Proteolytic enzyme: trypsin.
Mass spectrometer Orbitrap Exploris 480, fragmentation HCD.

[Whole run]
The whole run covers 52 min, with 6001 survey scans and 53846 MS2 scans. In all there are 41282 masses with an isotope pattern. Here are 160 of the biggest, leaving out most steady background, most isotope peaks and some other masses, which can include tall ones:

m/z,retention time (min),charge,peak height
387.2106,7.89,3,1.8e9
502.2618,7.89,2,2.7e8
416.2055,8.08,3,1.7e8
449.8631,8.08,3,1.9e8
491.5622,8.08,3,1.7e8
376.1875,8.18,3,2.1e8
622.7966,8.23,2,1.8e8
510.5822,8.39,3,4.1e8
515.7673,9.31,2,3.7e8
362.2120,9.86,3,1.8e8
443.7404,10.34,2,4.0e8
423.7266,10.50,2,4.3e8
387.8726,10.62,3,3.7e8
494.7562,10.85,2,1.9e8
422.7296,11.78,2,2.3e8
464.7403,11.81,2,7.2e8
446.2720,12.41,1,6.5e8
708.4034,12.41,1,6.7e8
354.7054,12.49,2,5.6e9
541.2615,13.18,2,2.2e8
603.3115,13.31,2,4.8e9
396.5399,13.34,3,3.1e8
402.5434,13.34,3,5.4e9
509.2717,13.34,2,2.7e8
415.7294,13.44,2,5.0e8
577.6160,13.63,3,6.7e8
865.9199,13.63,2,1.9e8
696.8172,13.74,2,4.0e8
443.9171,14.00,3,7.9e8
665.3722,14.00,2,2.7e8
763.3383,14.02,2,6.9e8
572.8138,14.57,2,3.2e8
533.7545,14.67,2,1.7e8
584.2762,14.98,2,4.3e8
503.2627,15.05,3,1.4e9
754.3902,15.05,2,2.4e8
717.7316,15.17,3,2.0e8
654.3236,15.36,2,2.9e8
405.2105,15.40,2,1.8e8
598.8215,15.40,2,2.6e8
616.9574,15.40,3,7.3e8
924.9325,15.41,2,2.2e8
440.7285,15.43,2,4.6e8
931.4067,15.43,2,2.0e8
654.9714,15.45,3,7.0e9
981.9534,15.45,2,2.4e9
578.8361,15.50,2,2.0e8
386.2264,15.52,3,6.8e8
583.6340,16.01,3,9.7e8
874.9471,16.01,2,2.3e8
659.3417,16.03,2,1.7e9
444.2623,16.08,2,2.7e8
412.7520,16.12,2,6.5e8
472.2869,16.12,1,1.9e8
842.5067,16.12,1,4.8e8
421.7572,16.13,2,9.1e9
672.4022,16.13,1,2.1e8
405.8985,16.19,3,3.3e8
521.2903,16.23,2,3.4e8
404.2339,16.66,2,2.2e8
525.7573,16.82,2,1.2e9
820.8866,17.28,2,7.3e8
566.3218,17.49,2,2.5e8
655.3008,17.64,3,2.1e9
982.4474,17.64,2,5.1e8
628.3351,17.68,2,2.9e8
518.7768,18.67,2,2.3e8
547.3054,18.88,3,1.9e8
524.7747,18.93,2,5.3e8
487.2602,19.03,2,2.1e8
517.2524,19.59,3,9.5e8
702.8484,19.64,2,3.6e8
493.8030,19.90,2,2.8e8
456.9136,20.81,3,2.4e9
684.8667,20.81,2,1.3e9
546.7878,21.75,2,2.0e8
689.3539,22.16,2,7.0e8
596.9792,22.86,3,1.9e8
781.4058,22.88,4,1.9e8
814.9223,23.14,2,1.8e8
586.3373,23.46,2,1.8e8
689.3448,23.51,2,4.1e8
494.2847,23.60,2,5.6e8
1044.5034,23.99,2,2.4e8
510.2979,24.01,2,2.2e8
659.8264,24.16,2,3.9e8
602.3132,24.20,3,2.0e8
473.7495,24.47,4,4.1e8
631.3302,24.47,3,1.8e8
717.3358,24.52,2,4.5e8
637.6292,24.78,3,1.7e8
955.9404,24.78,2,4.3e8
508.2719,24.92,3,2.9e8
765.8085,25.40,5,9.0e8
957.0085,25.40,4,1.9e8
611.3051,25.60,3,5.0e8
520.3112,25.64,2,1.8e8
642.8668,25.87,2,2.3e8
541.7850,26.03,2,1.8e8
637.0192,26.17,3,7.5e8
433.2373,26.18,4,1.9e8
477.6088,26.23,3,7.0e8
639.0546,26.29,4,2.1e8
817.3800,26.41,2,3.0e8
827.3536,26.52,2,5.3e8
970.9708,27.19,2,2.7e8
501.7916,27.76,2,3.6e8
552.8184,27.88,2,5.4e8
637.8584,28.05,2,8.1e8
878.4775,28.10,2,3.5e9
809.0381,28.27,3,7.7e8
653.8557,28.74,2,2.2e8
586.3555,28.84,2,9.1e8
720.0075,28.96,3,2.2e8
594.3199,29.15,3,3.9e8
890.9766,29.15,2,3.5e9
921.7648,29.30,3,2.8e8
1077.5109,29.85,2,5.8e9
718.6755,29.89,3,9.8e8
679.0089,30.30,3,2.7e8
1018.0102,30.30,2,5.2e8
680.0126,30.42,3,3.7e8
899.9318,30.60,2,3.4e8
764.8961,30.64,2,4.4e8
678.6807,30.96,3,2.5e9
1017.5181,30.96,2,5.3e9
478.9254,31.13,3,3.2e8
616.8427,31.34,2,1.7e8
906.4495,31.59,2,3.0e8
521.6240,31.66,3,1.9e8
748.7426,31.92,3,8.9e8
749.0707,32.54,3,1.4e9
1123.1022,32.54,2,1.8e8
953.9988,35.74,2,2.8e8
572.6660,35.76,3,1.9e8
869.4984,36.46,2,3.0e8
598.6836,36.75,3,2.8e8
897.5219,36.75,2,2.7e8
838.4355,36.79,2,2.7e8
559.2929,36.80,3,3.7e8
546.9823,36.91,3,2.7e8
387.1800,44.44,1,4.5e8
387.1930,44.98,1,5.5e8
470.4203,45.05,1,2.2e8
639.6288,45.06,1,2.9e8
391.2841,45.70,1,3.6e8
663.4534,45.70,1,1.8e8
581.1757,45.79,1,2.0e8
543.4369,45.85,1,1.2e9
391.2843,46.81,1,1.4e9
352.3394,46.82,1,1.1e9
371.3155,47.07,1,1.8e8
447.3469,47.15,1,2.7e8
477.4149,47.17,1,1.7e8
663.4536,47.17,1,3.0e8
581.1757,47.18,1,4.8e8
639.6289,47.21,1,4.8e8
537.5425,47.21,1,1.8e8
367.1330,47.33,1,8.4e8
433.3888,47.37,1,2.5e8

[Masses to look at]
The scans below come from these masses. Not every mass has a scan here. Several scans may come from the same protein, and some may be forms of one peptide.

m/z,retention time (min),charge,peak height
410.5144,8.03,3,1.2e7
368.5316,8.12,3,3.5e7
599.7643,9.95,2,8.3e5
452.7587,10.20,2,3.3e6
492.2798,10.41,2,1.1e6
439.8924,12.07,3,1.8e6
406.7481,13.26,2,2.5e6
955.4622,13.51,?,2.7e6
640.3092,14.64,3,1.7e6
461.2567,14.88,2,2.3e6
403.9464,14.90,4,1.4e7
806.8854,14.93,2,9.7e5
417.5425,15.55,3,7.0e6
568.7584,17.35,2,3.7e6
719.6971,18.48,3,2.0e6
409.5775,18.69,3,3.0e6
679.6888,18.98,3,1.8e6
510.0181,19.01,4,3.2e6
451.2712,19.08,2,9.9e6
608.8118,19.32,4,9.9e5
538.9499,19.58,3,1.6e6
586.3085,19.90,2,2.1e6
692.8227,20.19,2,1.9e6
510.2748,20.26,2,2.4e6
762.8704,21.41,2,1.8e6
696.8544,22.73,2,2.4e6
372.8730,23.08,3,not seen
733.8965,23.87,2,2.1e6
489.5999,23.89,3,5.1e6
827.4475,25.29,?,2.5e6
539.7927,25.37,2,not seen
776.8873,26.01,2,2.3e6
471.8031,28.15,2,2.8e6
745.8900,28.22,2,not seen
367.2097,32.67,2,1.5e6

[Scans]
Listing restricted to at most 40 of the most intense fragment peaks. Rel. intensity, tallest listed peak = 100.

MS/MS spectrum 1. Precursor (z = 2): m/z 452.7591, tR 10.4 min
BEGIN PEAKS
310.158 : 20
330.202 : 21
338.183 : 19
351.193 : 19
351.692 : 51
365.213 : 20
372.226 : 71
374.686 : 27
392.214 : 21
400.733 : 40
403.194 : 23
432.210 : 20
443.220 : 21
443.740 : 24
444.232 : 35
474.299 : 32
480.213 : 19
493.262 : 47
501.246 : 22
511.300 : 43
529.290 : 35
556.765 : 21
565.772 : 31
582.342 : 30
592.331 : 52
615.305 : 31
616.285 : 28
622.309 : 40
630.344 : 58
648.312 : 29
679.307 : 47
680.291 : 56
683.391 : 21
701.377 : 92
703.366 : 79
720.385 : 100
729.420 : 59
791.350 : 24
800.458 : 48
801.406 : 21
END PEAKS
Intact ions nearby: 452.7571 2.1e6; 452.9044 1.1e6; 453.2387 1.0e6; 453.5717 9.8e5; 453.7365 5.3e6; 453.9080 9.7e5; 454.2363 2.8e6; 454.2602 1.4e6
Ions assigned:
- 351.692: y7-H2O^2
- 392.214: y4
- 493.262: y5
- 592.331: y6
- 703.366: y7-NH3
- 720.385: y7
Match: AIQVTTGSK [0.99]

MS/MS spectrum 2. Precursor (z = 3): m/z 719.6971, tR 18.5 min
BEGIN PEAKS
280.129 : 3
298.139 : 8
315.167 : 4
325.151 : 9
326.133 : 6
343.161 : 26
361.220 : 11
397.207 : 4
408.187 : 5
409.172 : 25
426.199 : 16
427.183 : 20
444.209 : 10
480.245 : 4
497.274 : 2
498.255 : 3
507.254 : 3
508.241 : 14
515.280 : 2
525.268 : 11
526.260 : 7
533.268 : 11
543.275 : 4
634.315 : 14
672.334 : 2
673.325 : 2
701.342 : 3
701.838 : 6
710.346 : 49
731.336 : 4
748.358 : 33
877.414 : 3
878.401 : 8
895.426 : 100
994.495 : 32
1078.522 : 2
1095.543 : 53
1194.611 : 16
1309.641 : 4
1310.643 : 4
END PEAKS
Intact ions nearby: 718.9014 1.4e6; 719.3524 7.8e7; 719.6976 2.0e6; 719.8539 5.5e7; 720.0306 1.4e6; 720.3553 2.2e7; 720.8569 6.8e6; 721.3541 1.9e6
Ions assigned: -
Match: no reliable match
Seems to contain ions of: QDVTVFNTGDSVR (2+), giving b3 343.161, y3 361.220, b4 444.209, y5 533.268, b5 543.275, y6 634.315, y7 748.358, y8 895.426, y9 994.495, y10 1095.543, y11 1194.611, y12 1309.641

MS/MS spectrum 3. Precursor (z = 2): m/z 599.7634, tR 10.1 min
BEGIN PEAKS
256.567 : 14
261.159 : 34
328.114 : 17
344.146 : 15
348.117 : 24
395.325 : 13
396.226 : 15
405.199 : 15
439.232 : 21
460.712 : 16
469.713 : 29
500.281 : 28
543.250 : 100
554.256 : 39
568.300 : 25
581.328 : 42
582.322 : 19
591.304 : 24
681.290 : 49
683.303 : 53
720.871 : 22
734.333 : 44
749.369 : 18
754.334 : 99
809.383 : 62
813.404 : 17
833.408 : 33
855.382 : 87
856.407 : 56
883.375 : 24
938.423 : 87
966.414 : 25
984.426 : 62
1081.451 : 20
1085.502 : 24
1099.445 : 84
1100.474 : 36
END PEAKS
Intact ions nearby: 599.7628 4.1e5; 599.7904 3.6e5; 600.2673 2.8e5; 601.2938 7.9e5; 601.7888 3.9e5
Ions assigned:
- 344.146: b3
- 439.232: y3
- 554.256: y4
- 683.303: y5
- 754.334: y6
- 855.382: y7
- 966.414: y8-H2O
- 984.426: y8
- 1081.451: y9-H2O
- 1099.445: y9
Match: VDETAEDTYR [0.99]
Probable co-eluting peptide: IFEKAC[Carbamidomethyl]SESK (2+), giving b2 261.159, y6 681.290, b6 749.369, y7 809.383, y8 938.423

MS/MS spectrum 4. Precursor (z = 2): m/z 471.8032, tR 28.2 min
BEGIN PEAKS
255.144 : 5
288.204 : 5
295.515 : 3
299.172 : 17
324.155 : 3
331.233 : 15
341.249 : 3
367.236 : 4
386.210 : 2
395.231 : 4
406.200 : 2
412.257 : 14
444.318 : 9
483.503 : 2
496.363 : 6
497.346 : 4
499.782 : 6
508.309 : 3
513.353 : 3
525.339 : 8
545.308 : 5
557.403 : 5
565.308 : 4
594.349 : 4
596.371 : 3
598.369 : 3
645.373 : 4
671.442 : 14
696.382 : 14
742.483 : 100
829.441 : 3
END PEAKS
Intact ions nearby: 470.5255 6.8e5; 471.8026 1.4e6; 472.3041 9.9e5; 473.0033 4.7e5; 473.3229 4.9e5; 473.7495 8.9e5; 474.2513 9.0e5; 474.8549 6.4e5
Ions assigned:
- 299.172: IAN internal
- 331.233: y3
- 386.210: b4
- 412.257: IANL internal
- 444.318: y4
- 557.403: y5
- 671.442: y6
- 742.483: y7
Match: SIANLLLAK [0.99]

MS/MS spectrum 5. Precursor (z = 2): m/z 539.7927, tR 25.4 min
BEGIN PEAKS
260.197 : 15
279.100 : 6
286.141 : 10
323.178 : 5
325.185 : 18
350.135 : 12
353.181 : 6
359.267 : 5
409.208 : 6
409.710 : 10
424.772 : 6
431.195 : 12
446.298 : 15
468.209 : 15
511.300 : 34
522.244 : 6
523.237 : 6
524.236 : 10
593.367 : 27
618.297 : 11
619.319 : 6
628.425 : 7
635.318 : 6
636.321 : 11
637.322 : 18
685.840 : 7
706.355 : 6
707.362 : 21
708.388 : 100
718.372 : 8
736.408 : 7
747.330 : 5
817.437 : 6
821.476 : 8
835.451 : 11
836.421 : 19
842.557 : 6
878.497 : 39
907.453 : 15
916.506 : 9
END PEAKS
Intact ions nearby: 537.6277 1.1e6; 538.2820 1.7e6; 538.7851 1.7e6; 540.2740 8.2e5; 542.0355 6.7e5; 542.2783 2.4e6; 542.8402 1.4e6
Ions assigned:
- 260.197: y2
- 286.141: GLD internal
- 350.135: DFS internal
- 353.181: b4-H2O
- 359.267: y3
- 446.298: y4
- 468.209: b5-H2O
- 593.367: y5
- 708.388: y6
- 821.476: y7
- 878.497: y8
Match: EAGLDFSVIK [0.99]

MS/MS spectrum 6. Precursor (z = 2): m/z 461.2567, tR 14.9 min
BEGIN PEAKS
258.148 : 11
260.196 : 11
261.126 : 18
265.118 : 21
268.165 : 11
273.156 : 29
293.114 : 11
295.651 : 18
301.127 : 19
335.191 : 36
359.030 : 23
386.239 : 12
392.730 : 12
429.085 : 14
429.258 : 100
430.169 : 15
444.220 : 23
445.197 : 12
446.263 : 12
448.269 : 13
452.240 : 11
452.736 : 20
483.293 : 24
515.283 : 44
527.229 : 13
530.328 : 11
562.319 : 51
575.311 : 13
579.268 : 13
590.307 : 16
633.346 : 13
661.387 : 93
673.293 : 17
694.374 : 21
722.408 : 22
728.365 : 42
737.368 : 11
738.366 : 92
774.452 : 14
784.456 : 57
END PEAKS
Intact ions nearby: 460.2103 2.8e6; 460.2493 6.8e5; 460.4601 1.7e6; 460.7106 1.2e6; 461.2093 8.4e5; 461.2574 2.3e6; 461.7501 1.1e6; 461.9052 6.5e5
Ions assigned:
- 261.126: b2
- 335.191: y3
- 429.258: precursor-CH4SO^2
- 562.319: y5
- 661.387: y6
Match: M[Oxidation]IVNITSK [0.99]

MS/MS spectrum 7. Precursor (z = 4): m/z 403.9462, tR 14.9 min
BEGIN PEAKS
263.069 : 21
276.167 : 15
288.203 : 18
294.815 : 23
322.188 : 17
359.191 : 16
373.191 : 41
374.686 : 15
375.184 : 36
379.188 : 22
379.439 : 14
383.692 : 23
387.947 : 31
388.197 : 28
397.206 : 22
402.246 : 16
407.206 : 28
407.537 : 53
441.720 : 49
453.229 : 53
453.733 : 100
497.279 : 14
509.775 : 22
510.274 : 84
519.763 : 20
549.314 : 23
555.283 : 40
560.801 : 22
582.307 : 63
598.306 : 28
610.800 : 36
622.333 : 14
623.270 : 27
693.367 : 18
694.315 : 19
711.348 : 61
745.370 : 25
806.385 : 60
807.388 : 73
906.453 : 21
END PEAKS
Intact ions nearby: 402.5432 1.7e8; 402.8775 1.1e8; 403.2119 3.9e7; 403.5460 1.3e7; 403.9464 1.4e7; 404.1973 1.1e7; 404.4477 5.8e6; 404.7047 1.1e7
Ions assigned:
- 263.069: b2
- 276.167: y2
- 294.815: y7^3
- 373.191: y6^2
- 387.947: precursor-CH4SO^4
- 388.197: precursor-CH4SO^4 iso1
- 441.720: y7^2
- 519.763: y9^2
- 555.283: y10^2
- 598.306: y5
- 610.800: y11-NH3^2
- 745.370: y6
Match: DM[Oxidation]LQAGVHFGHQTR [0.99]

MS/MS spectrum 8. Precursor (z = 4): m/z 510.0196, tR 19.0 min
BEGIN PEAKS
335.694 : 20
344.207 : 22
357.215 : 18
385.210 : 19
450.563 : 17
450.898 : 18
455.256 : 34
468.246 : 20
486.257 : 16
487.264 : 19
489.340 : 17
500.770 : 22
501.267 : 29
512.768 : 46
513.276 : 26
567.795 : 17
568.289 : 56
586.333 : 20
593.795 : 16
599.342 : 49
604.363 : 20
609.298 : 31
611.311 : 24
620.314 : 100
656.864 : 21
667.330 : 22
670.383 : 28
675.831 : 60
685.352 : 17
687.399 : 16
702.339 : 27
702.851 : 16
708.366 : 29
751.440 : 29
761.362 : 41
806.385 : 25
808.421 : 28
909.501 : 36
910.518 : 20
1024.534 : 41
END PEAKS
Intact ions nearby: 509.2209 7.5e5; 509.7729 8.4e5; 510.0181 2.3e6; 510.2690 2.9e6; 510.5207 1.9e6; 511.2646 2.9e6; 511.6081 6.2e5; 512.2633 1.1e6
Ions assigned:
- 335.694: b6^2
- 357.215: b3
- 455.256: y8^2
- 486.257: KDLE internal
- 489.340: y4
- 512.768: y9^2
- 567.795: y10-H2O^2
- 568.289: y10-NH3^2
- 599.342: b5
- 604.363: y5
- 611.311: y11-H2O^2
- 620.314: y11^2
- 670.383: b6
- 675.831: y12-NH3^2
- 751.440: y6
- 909.501: y8
- 1024.534: y9
Match: LKDLEAQSQDGTFDKLTK [0.99]

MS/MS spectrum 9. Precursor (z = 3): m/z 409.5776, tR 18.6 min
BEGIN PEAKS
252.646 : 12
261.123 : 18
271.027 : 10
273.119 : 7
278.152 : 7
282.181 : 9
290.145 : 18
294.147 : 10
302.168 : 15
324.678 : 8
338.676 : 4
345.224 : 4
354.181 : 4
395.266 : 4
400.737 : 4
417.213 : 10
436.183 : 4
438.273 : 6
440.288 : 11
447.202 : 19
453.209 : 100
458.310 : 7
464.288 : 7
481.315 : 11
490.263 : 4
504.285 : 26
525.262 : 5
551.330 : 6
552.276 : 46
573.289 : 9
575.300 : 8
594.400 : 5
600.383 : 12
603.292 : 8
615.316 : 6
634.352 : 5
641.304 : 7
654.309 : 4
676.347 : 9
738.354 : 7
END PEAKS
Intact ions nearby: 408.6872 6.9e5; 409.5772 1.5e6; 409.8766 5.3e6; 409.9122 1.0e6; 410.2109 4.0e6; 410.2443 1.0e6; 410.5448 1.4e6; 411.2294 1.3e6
Ions assigned:
- 252.646: y4^2
- 294.147: y2
- 440.288: y4-CH4SO
- 464.288: b5-NH3
- 481.315: b5
- 504.285: y4
- 594.400: b6
- 615.316: y5-H2O
Match: AKPALLEPIM[Oxidation]K [0.90]
Probable co-eluting peptide: TKPYWVYDR (3+), giving y2 290.145, y3 453.209, b4 490.263, y4 552.276, b5 676.347, y5 738.354

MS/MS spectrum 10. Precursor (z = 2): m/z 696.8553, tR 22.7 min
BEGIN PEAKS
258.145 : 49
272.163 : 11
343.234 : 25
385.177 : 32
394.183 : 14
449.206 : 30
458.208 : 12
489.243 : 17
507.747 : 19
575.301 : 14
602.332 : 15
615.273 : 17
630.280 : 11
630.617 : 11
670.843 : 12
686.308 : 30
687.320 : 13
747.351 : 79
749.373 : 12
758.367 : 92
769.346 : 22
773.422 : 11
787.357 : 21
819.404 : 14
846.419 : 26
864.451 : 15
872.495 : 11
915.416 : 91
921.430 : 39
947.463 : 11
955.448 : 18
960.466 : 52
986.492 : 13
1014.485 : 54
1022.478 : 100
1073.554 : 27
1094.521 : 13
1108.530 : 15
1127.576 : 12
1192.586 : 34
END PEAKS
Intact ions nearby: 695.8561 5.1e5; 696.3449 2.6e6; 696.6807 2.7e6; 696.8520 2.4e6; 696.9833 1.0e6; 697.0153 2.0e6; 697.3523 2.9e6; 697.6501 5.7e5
Ions assigned:
- 258.145: b3
- 758.367: y6
- 921.430: y7
- 1022.478: y8
- 1192.586: y10
Match: SLGITYPEEIDR [0.90]

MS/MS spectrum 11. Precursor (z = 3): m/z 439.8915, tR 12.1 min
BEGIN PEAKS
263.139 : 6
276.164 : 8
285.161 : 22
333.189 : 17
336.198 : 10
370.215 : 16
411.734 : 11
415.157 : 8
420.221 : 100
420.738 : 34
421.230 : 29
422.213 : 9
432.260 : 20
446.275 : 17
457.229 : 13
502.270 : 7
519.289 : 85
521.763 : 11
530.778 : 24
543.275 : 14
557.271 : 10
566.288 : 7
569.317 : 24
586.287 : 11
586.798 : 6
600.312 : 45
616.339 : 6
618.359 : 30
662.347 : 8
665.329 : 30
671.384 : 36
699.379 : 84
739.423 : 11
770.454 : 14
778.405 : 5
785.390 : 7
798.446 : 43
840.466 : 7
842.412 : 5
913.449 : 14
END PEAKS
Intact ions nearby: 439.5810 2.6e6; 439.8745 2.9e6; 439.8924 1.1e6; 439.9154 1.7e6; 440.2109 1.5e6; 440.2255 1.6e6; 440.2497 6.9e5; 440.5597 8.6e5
Ions assigned:
- 285.161: y5^2
- 333.189: y6-NH3^2
- 370.215: y7^2
- 411.734: y8-H2O^2
- 420.738: y8^2
- 432.260: y4
- 502.270: y9^2
- 530.778: y10^2
- 569.317: y5
- 739.423: y7
- 840.466: y8
Match: EQGYTGIHTVGR [0.98]
Probable co-eluting peptide: LRGESGVVVSTGR (3+), giving y4 420.221, y5 519.289, b6 600.312, y6 618.359, b7 699.379, b8 798.446

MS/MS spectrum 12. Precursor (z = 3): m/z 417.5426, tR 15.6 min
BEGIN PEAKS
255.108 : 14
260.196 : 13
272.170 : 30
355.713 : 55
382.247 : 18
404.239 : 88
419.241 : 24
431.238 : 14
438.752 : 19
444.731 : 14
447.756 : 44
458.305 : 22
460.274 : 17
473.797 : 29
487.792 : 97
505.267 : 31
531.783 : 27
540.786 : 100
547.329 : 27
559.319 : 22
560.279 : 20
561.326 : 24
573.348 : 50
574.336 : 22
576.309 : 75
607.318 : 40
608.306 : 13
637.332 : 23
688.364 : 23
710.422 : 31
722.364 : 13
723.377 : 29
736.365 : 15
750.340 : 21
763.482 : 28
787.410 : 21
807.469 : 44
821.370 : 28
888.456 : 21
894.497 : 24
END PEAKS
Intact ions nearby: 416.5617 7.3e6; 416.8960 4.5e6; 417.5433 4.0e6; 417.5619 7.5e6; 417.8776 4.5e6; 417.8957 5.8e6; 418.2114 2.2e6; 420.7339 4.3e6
Ions assigned:
- 431.238: y3
- 444.731: y7^2
- 560.279: y4
- 787.410: y6
- 888.456: y7
Match: AAGYTNIEFHK [0.90]

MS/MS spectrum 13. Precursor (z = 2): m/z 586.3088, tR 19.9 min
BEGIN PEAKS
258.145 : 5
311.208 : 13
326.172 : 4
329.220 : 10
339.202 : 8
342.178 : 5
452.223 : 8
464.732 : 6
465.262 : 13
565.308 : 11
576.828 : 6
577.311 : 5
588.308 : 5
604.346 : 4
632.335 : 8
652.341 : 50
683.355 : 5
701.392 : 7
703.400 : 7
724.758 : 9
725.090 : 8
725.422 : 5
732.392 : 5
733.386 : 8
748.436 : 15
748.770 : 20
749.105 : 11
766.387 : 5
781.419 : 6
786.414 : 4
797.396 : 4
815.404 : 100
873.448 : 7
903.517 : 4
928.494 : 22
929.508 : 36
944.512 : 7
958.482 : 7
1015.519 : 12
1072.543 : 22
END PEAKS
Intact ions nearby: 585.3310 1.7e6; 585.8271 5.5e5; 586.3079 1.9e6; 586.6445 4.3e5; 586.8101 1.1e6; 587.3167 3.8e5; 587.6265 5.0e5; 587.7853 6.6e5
Ions assigned:
- 258.145: GSI internal
- 339.202: b4-H2O
- 452.223: y3
- 565.308: y4
- 652.341: y5
- 797.396: y6-H2O
- 815.404: y6
- 928.494: y7
- 1015.519: y8
- 1072.543: y9
Match: VGSIYSINYR [0.99]

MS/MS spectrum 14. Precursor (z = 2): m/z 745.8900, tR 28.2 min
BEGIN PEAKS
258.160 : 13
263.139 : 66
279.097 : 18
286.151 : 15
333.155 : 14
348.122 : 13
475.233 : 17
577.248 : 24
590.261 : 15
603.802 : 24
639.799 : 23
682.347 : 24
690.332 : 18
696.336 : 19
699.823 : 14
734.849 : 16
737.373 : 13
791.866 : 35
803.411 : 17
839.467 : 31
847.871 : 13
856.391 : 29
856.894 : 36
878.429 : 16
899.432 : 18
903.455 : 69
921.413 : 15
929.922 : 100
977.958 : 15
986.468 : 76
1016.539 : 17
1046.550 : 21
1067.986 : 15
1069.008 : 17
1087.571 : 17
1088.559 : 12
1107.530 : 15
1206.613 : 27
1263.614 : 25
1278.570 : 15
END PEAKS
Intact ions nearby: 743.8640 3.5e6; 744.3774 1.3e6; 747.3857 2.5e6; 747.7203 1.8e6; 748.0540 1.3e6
Ions assigned:
- 333.155: b3
- 475.233: b5
- 737.373: precursor-NH3^2
- 903.455: y8
- 1016.539: y9
- 1087.571: y10
Match: GQFAAIPM[Oxidation]NLLGDK [0.90]

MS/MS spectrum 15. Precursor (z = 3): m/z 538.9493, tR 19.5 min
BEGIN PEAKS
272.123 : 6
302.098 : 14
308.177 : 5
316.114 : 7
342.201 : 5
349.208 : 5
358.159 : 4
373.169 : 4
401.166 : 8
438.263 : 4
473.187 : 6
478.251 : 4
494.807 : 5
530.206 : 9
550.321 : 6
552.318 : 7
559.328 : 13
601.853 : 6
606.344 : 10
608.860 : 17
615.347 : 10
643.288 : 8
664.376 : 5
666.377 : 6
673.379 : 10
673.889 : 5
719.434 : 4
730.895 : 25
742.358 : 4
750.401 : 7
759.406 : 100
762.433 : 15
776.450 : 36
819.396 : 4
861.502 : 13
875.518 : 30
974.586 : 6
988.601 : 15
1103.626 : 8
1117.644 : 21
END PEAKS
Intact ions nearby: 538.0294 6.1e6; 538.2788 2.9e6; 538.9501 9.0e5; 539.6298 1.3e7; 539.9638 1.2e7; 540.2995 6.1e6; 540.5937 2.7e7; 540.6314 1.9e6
Ions assigned:
- 308.177: y5^2
- 615.347: y5
Match: SDILKNDVDPIETR [0.60]
Probable co-eluting peptide: VGEEVEIVGIKDTTK (3+), giving y3 349.208, y7 762.433, y8 861.502, y9 974.586, y10 1103.626

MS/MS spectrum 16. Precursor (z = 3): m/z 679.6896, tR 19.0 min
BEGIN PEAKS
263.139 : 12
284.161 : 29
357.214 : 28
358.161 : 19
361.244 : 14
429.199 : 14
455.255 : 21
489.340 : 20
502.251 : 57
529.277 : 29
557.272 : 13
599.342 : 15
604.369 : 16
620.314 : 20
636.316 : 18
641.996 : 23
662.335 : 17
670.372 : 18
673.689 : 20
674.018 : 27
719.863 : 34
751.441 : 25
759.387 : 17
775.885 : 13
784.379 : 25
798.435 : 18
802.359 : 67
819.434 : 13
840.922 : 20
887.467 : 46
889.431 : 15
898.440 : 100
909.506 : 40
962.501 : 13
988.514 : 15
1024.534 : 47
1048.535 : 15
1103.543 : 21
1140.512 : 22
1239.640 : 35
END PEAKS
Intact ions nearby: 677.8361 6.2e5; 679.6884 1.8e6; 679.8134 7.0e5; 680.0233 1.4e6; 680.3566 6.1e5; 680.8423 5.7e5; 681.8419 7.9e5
Same neutral mass as scan 8, in a different charge state and at about the same time. Shared peaks include scan 8's b6, y4, y5, y6, y8, y8^2, y9 and y11^2.
Ions assigned:
- 357.214: b3
- 358.161: DLE internal
- 361.244: y3
- 429.199: DLEA internal
- 455.255: y8^2
- 489.340: y4
- 599.342: b5
- 604.369: y5
- 620.314: y11^2
- 641.996: y17^3
- 670.372: b6
- 673.689: precursor-H2O^3
- 674.018: precursor-NH3^3
- 719.863: y13^2
- 751.441: y6
- 775.885: y14-NH3^2
- 784.379: y14^2
- 798.435: b7
- 840.922: y15^2
- 889.431: y16-H2O^2
- 898.440: y16^2
- 909.506: y8
- 962.501: y17^2
- 1024.534: y9
- 1239.640: y11
Match: LKDLEAQSQDGTFDKLTK [0.99]

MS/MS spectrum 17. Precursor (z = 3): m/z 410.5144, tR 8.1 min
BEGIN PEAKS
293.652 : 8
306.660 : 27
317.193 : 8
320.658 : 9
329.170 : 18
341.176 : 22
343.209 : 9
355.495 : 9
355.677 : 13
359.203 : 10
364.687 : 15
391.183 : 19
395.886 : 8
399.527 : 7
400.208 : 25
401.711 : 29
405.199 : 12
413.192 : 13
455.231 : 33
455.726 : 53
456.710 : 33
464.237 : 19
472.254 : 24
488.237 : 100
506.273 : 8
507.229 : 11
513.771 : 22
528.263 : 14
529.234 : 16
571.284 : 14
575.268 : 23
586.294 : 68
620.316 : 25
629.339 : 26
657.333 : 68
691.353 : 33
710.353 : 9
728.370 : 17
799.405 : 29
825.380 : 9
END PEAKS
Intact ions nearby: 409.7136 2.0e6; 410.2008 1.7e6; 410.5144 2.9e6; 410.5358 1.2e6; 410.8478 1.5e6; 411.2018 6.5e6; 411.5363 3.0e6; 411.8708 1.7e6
Ions assigned:
- 355.677: y5^2
- 413.192: y6^2
- 456.710: y7^2
- 507.229: y8^2
- 710.353: y5
- 825.380: y6
Match: ESTSDYDREK [0.90]

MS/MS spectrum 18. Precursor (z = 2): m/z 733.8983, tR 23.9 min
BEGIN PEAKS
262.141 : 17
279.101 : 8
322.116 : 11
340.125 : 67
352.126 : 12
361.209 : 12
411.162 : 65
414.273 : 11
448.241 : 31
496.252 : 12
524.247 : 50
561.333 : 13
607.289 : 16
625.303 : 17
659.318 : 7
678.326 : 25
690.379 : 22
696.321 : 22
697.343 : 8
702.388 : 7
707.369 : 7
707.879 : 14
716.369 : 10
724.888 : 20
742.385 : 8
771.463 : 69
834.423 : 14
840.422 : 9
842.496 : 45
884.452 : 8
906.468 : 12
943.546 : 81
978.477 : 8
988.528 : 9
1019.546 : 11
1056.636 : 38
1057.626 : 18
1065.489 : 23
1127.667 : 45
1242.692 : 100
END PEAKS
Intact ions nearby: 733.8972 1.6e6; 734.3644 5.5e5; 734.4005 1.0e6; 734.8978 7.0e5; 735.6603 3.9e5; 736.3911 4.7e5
Ions assigned:
- 262.141: y2
- 322.116: b3-H2O
- 340.125: b3
- 361.209: y3
- 411.162: b4
- 448.241: y4
- 496.252: a5
- 524.247: b5
- 561.333: y5
- 607.289: b6-H2O
- 625.303: b6
- 678.326: b7-H2O
- 690.379: y13^2
- 696.321: b7
- 724.888: precursor-H2O^2
- 771.463: y7
- 842.496: y8
- 906.468: b9
- 943.546: y9
- 1019.546: b10
- 1056.636: y10
- 1127.667: y11
- 1242.692: y12
Match: SHDALTAPLLSVDK [0.99]

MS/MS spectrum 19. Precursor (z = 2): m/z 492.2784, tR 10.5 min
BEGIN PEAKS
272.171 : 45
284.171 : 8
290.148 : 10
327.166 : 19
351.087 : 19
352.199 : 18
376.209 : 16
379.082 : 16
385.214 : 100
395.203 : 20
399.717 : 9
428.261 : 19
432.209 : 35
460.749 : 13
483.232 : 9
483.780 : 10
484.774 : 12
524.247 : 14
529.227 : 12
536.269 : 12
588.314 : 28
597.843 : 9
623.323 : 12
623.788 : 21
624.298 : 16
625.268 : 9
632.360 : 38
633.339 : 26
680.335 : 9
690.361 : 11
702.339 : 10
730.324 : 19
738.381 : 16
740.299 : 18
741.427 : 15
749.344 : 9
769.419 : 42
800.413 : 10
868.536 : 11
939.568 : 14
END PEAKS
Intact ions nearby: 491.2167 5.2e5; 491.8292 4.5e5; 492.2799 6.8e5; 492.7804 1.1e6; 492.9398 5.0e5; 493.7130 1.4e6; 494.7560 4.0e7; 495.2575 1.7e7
Ions assigned:
- 352.199: b3
- 376.209: y7-H2O^2
- 385.214: y7^2
- 395.203: HSAV internal
- 632.360: y6
- 738.381: b7
- 769.419: y7
Match: TIHSAVEVK [0.90]

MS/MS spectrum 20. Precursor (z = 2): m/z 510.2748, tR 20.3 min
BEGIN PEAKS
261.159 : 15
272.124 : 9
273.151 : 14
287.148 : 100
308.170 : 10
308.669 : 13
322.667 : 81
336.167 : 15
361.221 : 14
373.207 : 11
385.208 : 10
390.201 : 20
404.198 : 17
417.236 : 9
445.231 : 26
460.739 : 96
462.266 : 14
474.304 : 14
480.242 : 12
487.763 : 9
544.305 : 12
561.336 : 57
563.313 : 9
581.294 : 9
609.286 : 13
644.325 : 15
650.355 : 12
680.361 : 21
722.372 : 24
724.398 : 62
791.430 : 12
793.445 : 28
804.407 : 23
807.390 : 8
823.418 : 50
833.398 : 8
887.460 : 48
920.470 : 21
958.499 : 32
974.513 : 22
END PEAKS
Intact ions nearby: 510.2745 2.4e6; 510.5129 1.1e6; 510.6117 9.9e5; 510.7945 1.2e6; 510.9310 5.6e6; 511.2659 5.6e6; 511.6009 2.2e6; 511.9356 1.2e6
Ions assigned:
- 390.201: IEF internal
- 460.739: y8^2
- 480.242: y4
- 609.286: y5
- 722.372: y6
- 823.418: y7
- 920.470: y8
Match: VPTIEFGEK [0.99]
Probable co-eluting peptide: HVAHQAYYSLVSR (3+), giving b3 308.170, y3 361.221, b4 445.231, y4 474.304, y5 561.336, b6 644.325, y6 724.398, b7 807.390, y7 887.460, y8 958.499

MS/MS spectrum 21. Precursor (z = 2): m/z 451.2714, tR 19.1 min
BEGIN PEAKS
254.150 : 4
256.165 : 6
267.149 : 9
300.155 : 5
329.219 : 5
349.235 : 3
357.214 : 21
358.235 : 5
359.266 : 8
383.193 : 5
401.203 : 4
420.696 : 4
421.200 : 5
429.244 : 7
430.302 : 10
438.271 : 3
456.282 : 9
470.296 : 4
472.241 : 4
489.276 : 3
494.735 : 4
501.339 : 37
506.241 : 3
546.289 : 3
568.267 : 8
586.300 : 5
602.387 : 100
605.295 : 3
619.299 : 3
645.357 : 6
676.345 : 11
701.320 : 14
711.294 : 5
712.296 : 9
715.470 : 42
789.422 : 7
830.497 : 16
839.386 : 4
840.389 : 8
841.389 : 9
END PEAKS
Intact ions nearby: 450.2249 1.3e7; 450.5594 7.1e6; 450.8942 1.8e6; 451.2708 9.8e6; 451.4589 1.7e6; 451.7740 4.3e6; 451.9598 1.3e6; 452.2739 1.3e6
Ions assigned:
- 256.165: AAL internal
- 300.155: b3
- 349.235: y7-H2O^2
- 357.214: ITAA internal
- 358.235: y7^2
- 359.266: y3
- 383.193: b4-H2O
- 401.203: b4
- 430.302: y4
- 472.241: b5
- 501.339: y5
- 602.387: y6
- 715.470: y7
Match: [Acetyl]-SGITAALVK [0.99]

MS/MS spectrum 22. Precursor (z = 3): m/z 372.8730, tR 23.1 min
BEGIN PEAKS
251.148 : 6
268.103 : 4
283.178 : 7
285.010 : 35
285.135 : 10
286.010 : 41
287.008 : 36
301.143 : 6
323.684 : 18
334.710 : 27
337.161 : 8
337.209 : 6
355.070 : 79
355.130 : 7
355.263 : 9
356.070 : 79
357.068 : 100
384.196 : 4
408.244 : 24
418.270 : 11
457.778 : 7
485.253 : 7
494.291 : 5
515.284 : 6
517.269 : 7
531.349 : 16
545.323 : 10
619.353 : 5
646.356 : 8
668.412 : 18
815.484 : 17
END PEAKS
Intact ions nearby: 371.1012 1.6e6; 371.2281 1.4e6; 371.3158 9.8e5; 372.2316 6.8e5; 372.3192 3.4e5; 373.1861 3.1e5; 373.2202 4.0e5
Ions assigned:
- 334.710: y6^2
- 408.244: y7^2
- 418.270: y4
- 457.778: y8^2
- 515.284: y9^2
- 531.349: y5
- 668.412: y6
- 815.484: y7
Match: SDVFHLGLTK [0.99]

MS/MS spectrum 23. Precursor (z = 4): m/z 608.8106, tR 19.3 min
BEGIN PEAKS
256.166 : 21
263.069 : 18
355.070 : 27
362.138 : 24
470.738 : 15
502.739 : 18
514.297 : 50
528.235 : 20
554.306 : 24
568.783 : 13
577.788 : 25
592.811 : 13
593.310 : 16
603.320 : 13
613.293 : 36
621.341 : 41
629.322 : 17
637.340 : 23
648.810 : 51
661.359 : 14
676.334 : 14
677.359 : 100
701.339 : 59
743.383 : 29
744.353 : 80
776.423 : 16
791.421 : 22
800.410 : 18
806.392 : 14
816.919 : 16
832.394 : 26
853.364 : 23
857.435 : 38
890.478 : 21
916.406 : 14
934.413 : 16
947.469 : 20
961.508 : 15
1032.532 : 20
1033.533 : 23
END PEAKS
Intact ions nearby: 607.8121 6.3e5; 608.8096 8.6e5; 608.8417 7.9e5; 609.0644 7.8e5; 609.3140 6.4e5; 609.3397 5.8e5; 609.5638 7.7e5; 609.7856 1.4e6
Ions assigned:
- 554.306: y5
- 592.811: precursor-CH4SO^4
- 621.341: b12^2
- 637.340: y6-CH4SO
- 661.359: b13-NH3^2
- 701.339: y6
- 743.383: b14^2
- 800.410: y7
- 816.919: b15^2
- 857.435: b16-H2O^2
- 947.469: y8
Match: KVVLTGPSKDDTPM[Oxidation]FVM[Oxidation]GVNHK [0.60]
Probable co-eluting peptide: VDM[Oxidation]LDDPELR (2+), giving b3 362.138, y4 514.297, y5 629.322, y6 744.353

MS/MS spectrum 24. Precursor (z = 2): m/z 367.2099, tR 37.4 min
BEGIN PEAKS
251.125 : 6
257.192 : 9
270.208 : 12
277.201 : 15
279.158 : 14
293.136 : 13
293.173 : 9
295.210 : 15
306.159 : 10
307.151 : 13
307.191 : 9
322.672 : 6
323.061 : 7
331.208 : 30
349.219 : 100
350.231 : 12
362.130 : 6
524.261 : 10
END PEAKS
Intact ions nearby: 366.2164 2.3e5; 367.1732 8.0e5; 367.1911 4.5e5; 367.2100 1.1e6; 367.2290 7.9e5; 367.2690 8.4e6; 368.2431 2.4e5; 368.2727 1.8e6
Ions assigned:
- 306.159: b3
- 331.208: y3
Match: AHPPGVR [0.85]

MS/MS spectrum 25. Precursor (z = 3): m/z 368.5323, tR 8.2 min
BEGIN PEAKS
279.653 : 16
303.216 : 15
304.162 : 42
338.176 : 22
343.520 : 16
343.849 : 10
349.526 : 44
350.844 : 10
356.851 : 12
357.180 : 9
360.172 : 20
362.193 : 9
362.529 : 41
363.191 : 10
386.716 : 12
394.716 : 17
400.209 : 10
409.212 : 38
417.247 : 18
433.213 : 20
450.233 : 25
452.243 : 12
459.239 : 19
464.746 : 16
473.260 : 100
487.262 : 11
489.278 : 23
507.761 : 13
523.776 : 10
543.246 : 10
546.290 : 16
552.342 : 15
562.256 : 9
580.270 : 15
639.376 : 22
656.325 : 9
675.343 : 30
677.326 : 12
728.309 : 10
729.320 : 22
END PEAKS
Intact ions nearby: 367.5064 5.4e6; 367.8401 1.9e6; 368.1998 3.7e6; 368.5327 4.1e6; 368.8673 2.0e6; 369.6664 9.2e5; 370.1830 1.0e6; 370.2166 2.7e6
Ions assigned:
- 279.653: b5^2
- 304.162: y2
- 349.526: y8^3
- 362.529: precursor-H2O^3
- 400.209: y6-H2O^2
- 409.212: y6^2
- 417.247: y3
- 464.746: y7-NH3^2
- 473.260: y7^2
- 546.290: y4
Match: GTKRDEIER [0.99]

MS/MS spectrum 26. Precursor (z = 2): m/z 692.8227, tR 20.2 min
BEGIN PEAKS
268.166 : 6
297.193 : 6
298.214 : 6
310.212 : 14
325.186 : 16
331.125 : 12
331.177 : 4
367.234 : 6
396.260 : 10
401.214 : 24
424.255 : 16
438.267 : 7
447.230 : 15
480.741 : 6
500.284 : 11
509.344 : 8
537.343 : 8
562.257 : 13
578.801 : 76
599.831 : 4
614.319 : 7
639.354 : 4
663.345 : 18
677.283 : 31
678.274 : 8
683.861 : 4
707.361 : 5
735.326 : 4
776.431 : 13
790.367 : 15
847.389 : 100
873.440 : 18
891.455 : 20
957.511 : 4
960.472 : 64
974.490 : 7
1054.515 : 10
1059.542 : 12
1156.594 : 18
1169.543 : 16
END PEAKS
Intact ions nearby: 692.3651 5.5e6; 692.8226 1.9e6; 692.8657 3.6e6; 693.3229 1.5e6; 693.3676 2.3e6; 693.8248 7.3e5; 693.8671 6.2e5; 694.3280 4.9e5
Ions assigned:
- 331.125: b3
- 401.214: y3
- 500.284: y4
- 663.345: y5
- 776.431: y6
- 873.440: y7-H2O
- 891.455: y7
- 1054.515: y8
- 1169.543: y9
Match: TNDYDLYVPER [0.99]
Probable co-eluting peptide: VGAPVIGLNDSGGAR (2+), giving b4 325.186, b5 424.255, y5 447.230, y6 562.257

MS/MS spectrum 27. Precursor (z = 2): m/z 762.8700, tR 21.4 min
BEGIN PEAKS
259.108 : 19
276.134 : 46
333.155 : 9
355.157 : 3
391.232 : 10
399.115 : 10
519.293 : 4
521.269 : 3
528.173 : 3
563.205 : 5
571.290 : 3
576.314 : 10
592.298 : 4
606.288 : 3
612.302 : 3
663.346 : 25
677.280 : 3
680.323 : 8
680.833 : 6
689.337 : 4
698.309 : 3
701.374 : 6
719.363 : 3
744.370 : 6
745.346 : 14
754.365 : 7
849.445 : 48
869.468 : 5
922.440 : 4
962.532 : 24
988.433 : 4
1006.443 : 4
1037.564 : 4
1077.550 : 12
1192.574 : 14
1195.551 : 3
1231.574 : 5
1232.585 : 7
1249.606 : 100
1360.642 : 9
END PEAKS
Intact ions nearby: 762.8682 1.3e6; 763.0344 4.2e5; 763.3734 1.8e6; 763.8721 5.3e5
Ions assigned:
- 259.108: b2-NH3
- 276.134: b2
- 333.155: b3
- 391.232: y3
- 519.293: y4
- 563.205: b5
- 576.314: y5
- 663.346: y6
- 680.323: y13-H2O^2
- 689.337: y13^2
- 754.365: precursor-NH3^2
- 849.445: y8
- 962.532: y9
- 988.433: b10-H2O
- 1006.443: b10
- 1077.550: y10
- 1192.574: y11
- 1231.574: y12-H2O
- 1232.585: y12-NH3
- 1249.606: y12
Match: FQGN[Deamidated]DISVSGQFPK [0.99]

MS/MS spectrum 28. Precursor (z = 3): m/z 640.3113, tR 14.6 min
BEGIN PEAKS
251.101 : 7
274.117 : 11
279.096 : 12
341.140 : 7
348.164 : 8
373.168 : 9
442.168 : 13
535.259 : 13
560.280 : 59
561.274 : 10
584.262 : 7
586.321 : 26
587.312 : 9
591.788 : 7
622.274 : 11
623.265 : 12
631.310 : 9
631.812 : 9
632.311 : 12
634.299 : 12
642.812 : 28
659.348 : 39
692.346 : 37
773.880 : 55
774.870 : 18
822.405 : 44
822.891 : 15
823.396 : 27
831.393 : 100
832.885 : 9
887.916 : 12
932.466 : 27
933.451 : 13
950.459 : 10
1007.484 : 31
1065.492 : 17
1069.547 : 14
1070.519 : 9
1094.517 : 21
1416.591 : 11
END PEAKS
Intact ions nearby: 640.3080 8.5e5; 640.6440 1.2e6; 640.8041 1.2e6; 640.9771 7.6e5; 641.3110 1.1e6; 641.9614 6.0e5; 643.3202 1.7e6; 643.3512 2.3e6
Ions assigned:
- 251.101: DY-CO internal
- 279.096: DY internal
- 373.168: b4
- 535.259: y11^2
- 586.321: y6
- 634.299: precursor-H2O^3
- 642.812: y13^2
- 692.346: y14^2
- 773.880: y15^2
- 822.891: y16-NH3^2
- 823.396: y16-NH3^2 iso1
- 831.393: y16^2
- 887.916: y17^2
- 932.466: y10
- 1069.547: y11
Match: GSIDYVNTHGTSTPAGDVK [0.90]

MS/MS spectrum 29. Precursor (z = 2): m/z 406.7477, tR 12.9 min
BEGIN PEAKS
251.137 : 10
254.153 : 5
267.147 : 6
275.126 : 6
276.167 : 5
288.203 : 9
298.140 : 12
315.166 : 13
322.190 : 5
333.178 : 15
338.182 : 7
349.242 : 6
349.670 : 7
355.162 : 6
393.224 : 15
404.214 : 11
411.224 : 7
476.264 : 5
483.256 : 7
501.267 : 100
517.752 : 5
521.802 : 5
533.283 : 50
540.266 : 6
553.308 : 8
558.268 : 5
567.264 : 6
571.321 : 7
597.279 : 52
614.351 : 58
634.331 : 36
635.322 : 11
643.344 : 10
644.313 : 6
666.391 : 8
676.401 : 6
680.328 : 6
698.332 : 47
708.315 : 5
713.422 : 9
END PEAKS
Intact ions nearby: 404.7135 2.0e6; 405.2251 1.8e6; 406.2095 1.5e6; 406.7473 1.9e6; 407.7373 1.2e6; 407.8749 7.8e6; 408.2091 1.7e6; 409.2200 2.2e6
Ions assigned:
- 251.137: y5^2
- 298.140: PAE internal
- 315.166: y3-H2O
- 333.178: y3
- 355.162: PAEG internal
- 404.214: y4
- 411.224: IPAE internal
- 483.256: y5-H2O
- 501.267: y5
- 614.351: y6
- 713.422: y7
Match: VVIPAEGK [0.99]

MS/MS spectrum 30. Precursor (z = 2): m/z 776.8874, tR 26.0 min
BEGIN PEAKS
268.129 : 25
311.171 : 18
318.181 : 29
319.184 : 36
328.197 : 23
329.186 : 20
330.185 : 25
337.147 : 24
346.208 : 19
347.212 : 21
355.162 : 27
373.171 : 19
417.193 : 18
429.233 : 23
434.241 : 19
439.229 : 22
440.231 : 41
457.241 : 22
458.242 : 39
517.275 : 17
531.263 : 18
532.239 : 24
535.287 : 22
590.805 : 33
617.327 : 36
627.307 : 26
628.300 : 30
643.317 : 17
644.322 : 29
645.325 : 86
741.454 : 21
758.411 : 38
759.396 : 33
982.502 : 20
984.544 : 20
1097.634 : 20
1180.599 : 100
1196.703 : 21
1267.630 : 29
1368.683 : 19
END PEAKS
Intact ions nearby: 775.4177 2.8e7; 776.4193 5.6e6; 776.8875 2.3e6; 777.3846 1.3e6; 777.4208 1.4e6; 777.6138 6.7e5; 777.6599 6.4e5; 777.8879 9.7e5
Ions assigned:
- 268.129: b3-H2O
- 355.162: b4-H2O
- 373.171: b4
- 590.805: y11^2
- 628.300: b7
- 982.502: y9
- 1180.599: y11
- 1267.630: y12
- 1368.683: y13
Match: SPTSPTGFGQLDAFK [0.90]

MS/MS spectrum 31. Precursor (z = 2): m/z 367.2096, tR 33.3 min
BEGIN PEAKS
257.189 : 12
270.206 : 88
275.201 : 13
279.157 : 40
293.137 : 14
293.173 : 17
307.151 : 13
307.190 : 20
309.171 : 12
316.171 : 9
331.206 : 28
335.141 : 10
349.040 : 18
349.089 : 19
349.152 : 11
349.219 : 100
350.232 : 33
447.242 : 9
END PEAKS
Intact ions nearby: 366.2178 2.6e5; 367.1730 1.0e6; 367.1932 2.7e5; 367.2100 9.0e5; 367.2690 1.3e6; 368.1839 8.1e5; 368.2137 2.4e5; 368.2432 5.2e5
Ions assigned:
- 331.206: y3
Match: AHPPGVR [0.60]

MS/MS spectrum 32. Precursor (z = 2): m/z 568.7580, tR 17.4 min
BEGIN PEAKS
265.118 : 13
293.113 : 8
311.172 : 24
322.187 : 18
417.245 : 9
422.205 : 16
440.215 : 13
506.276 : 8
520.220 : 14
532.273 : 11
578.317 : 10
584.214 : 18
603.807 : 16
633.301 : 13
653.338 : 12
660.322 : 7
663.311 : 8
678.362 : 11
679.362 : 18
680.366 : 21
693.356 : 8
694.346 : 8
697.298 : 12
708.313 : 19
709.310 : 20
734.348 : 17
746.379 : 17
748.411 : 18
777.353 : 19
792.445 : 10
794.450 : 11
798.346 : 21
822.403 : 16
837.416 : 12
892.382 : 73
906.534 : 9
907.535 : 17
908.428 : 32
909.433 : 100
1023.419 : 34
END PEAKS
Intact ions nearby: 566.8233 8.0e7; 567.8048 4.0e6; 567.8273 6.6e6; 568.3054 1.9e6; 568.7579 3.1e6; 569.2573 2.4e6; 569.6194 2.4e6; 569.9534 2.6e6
Ions assigned:
- 422.205: b5-H2O
- 440.215: b5
- 520.220: y4-CH4SO
- 584.214: y4
- 633.301: y5-CH4SO
- 697.298: y5
- 734.348: y6-CH4SO
- 798.346: y6
Match: [Gln->pyro-Glu]-QGGITLM[Oxidation]M[Oxidation]DR [0.90]

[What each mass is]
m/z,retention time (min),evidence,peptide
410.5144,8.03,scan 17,ESTSDYDREK
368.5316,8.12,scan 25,GTKRDEIER
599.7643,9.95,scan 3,VDETAEDTYR
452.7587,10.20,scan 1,AIQVTTGSK
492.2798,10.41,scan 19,TIHSAVEVK
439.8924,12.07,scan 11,EQGYTGIHTVGR
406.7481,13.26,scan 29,VVIPAEGK
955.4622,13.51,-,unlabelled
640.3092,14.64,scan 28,GSIDYVNTHGTSTPAGDVK
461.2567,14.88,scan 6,M[Oxidation]IVNITSK
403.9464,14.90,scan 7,DM[Oxidation]LQAGVHFGHQTR
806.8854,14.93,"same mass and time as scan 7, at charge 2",DM[Oxidation]LQAGVHFGHQTR
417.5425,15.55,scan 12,AAGYTNIEFHK
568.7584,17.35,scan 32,[Gln->pyro-Glu]-QGGITLM[Oxidation]M[Oxidation]DR
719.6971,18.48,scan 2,unlabelled
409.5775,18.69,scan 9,AKPALLEPIM[Oxidation]K
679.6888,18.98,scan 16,LKDLEAQSQDGTFDKLTK
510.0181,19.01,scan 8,LKDLEAQSQDGTFDKLTK
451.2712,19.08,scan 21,[Acetyl]-SGITAALVK
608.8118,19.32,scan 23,KVVLTGPSKDDTPM[Oxidation]FVM[Oxidation]GVNHK (uncertain)
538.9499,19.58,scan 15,SDILKNDVDPIETR (uncertain)
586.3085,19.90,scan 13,VGSIYSINYR
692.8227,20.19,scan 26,TNDYDLYVPER
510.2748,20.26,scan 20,VPTIEFGEK
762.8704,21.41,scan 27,FQGN[Deamidated]DISVSGQFPK
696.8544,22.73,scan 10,SLGITYPEEIDR
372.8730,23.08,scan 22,SDVFHLGLTK
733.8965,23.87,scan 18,SHDALTAPLLSVDK
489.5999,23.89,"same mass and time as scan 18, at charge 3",SHDALTAPLLSVDK
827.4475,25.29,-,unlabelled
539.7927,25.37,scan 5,EAGLDFSVIK
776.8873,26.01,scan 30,SPTSPTGFGQLDAFK
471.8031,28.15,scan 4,SIANLLLAK
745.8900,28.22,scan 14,GQFAAIPM[Oxidation]NLLGDK
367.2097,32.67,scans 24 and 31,AHPPGVR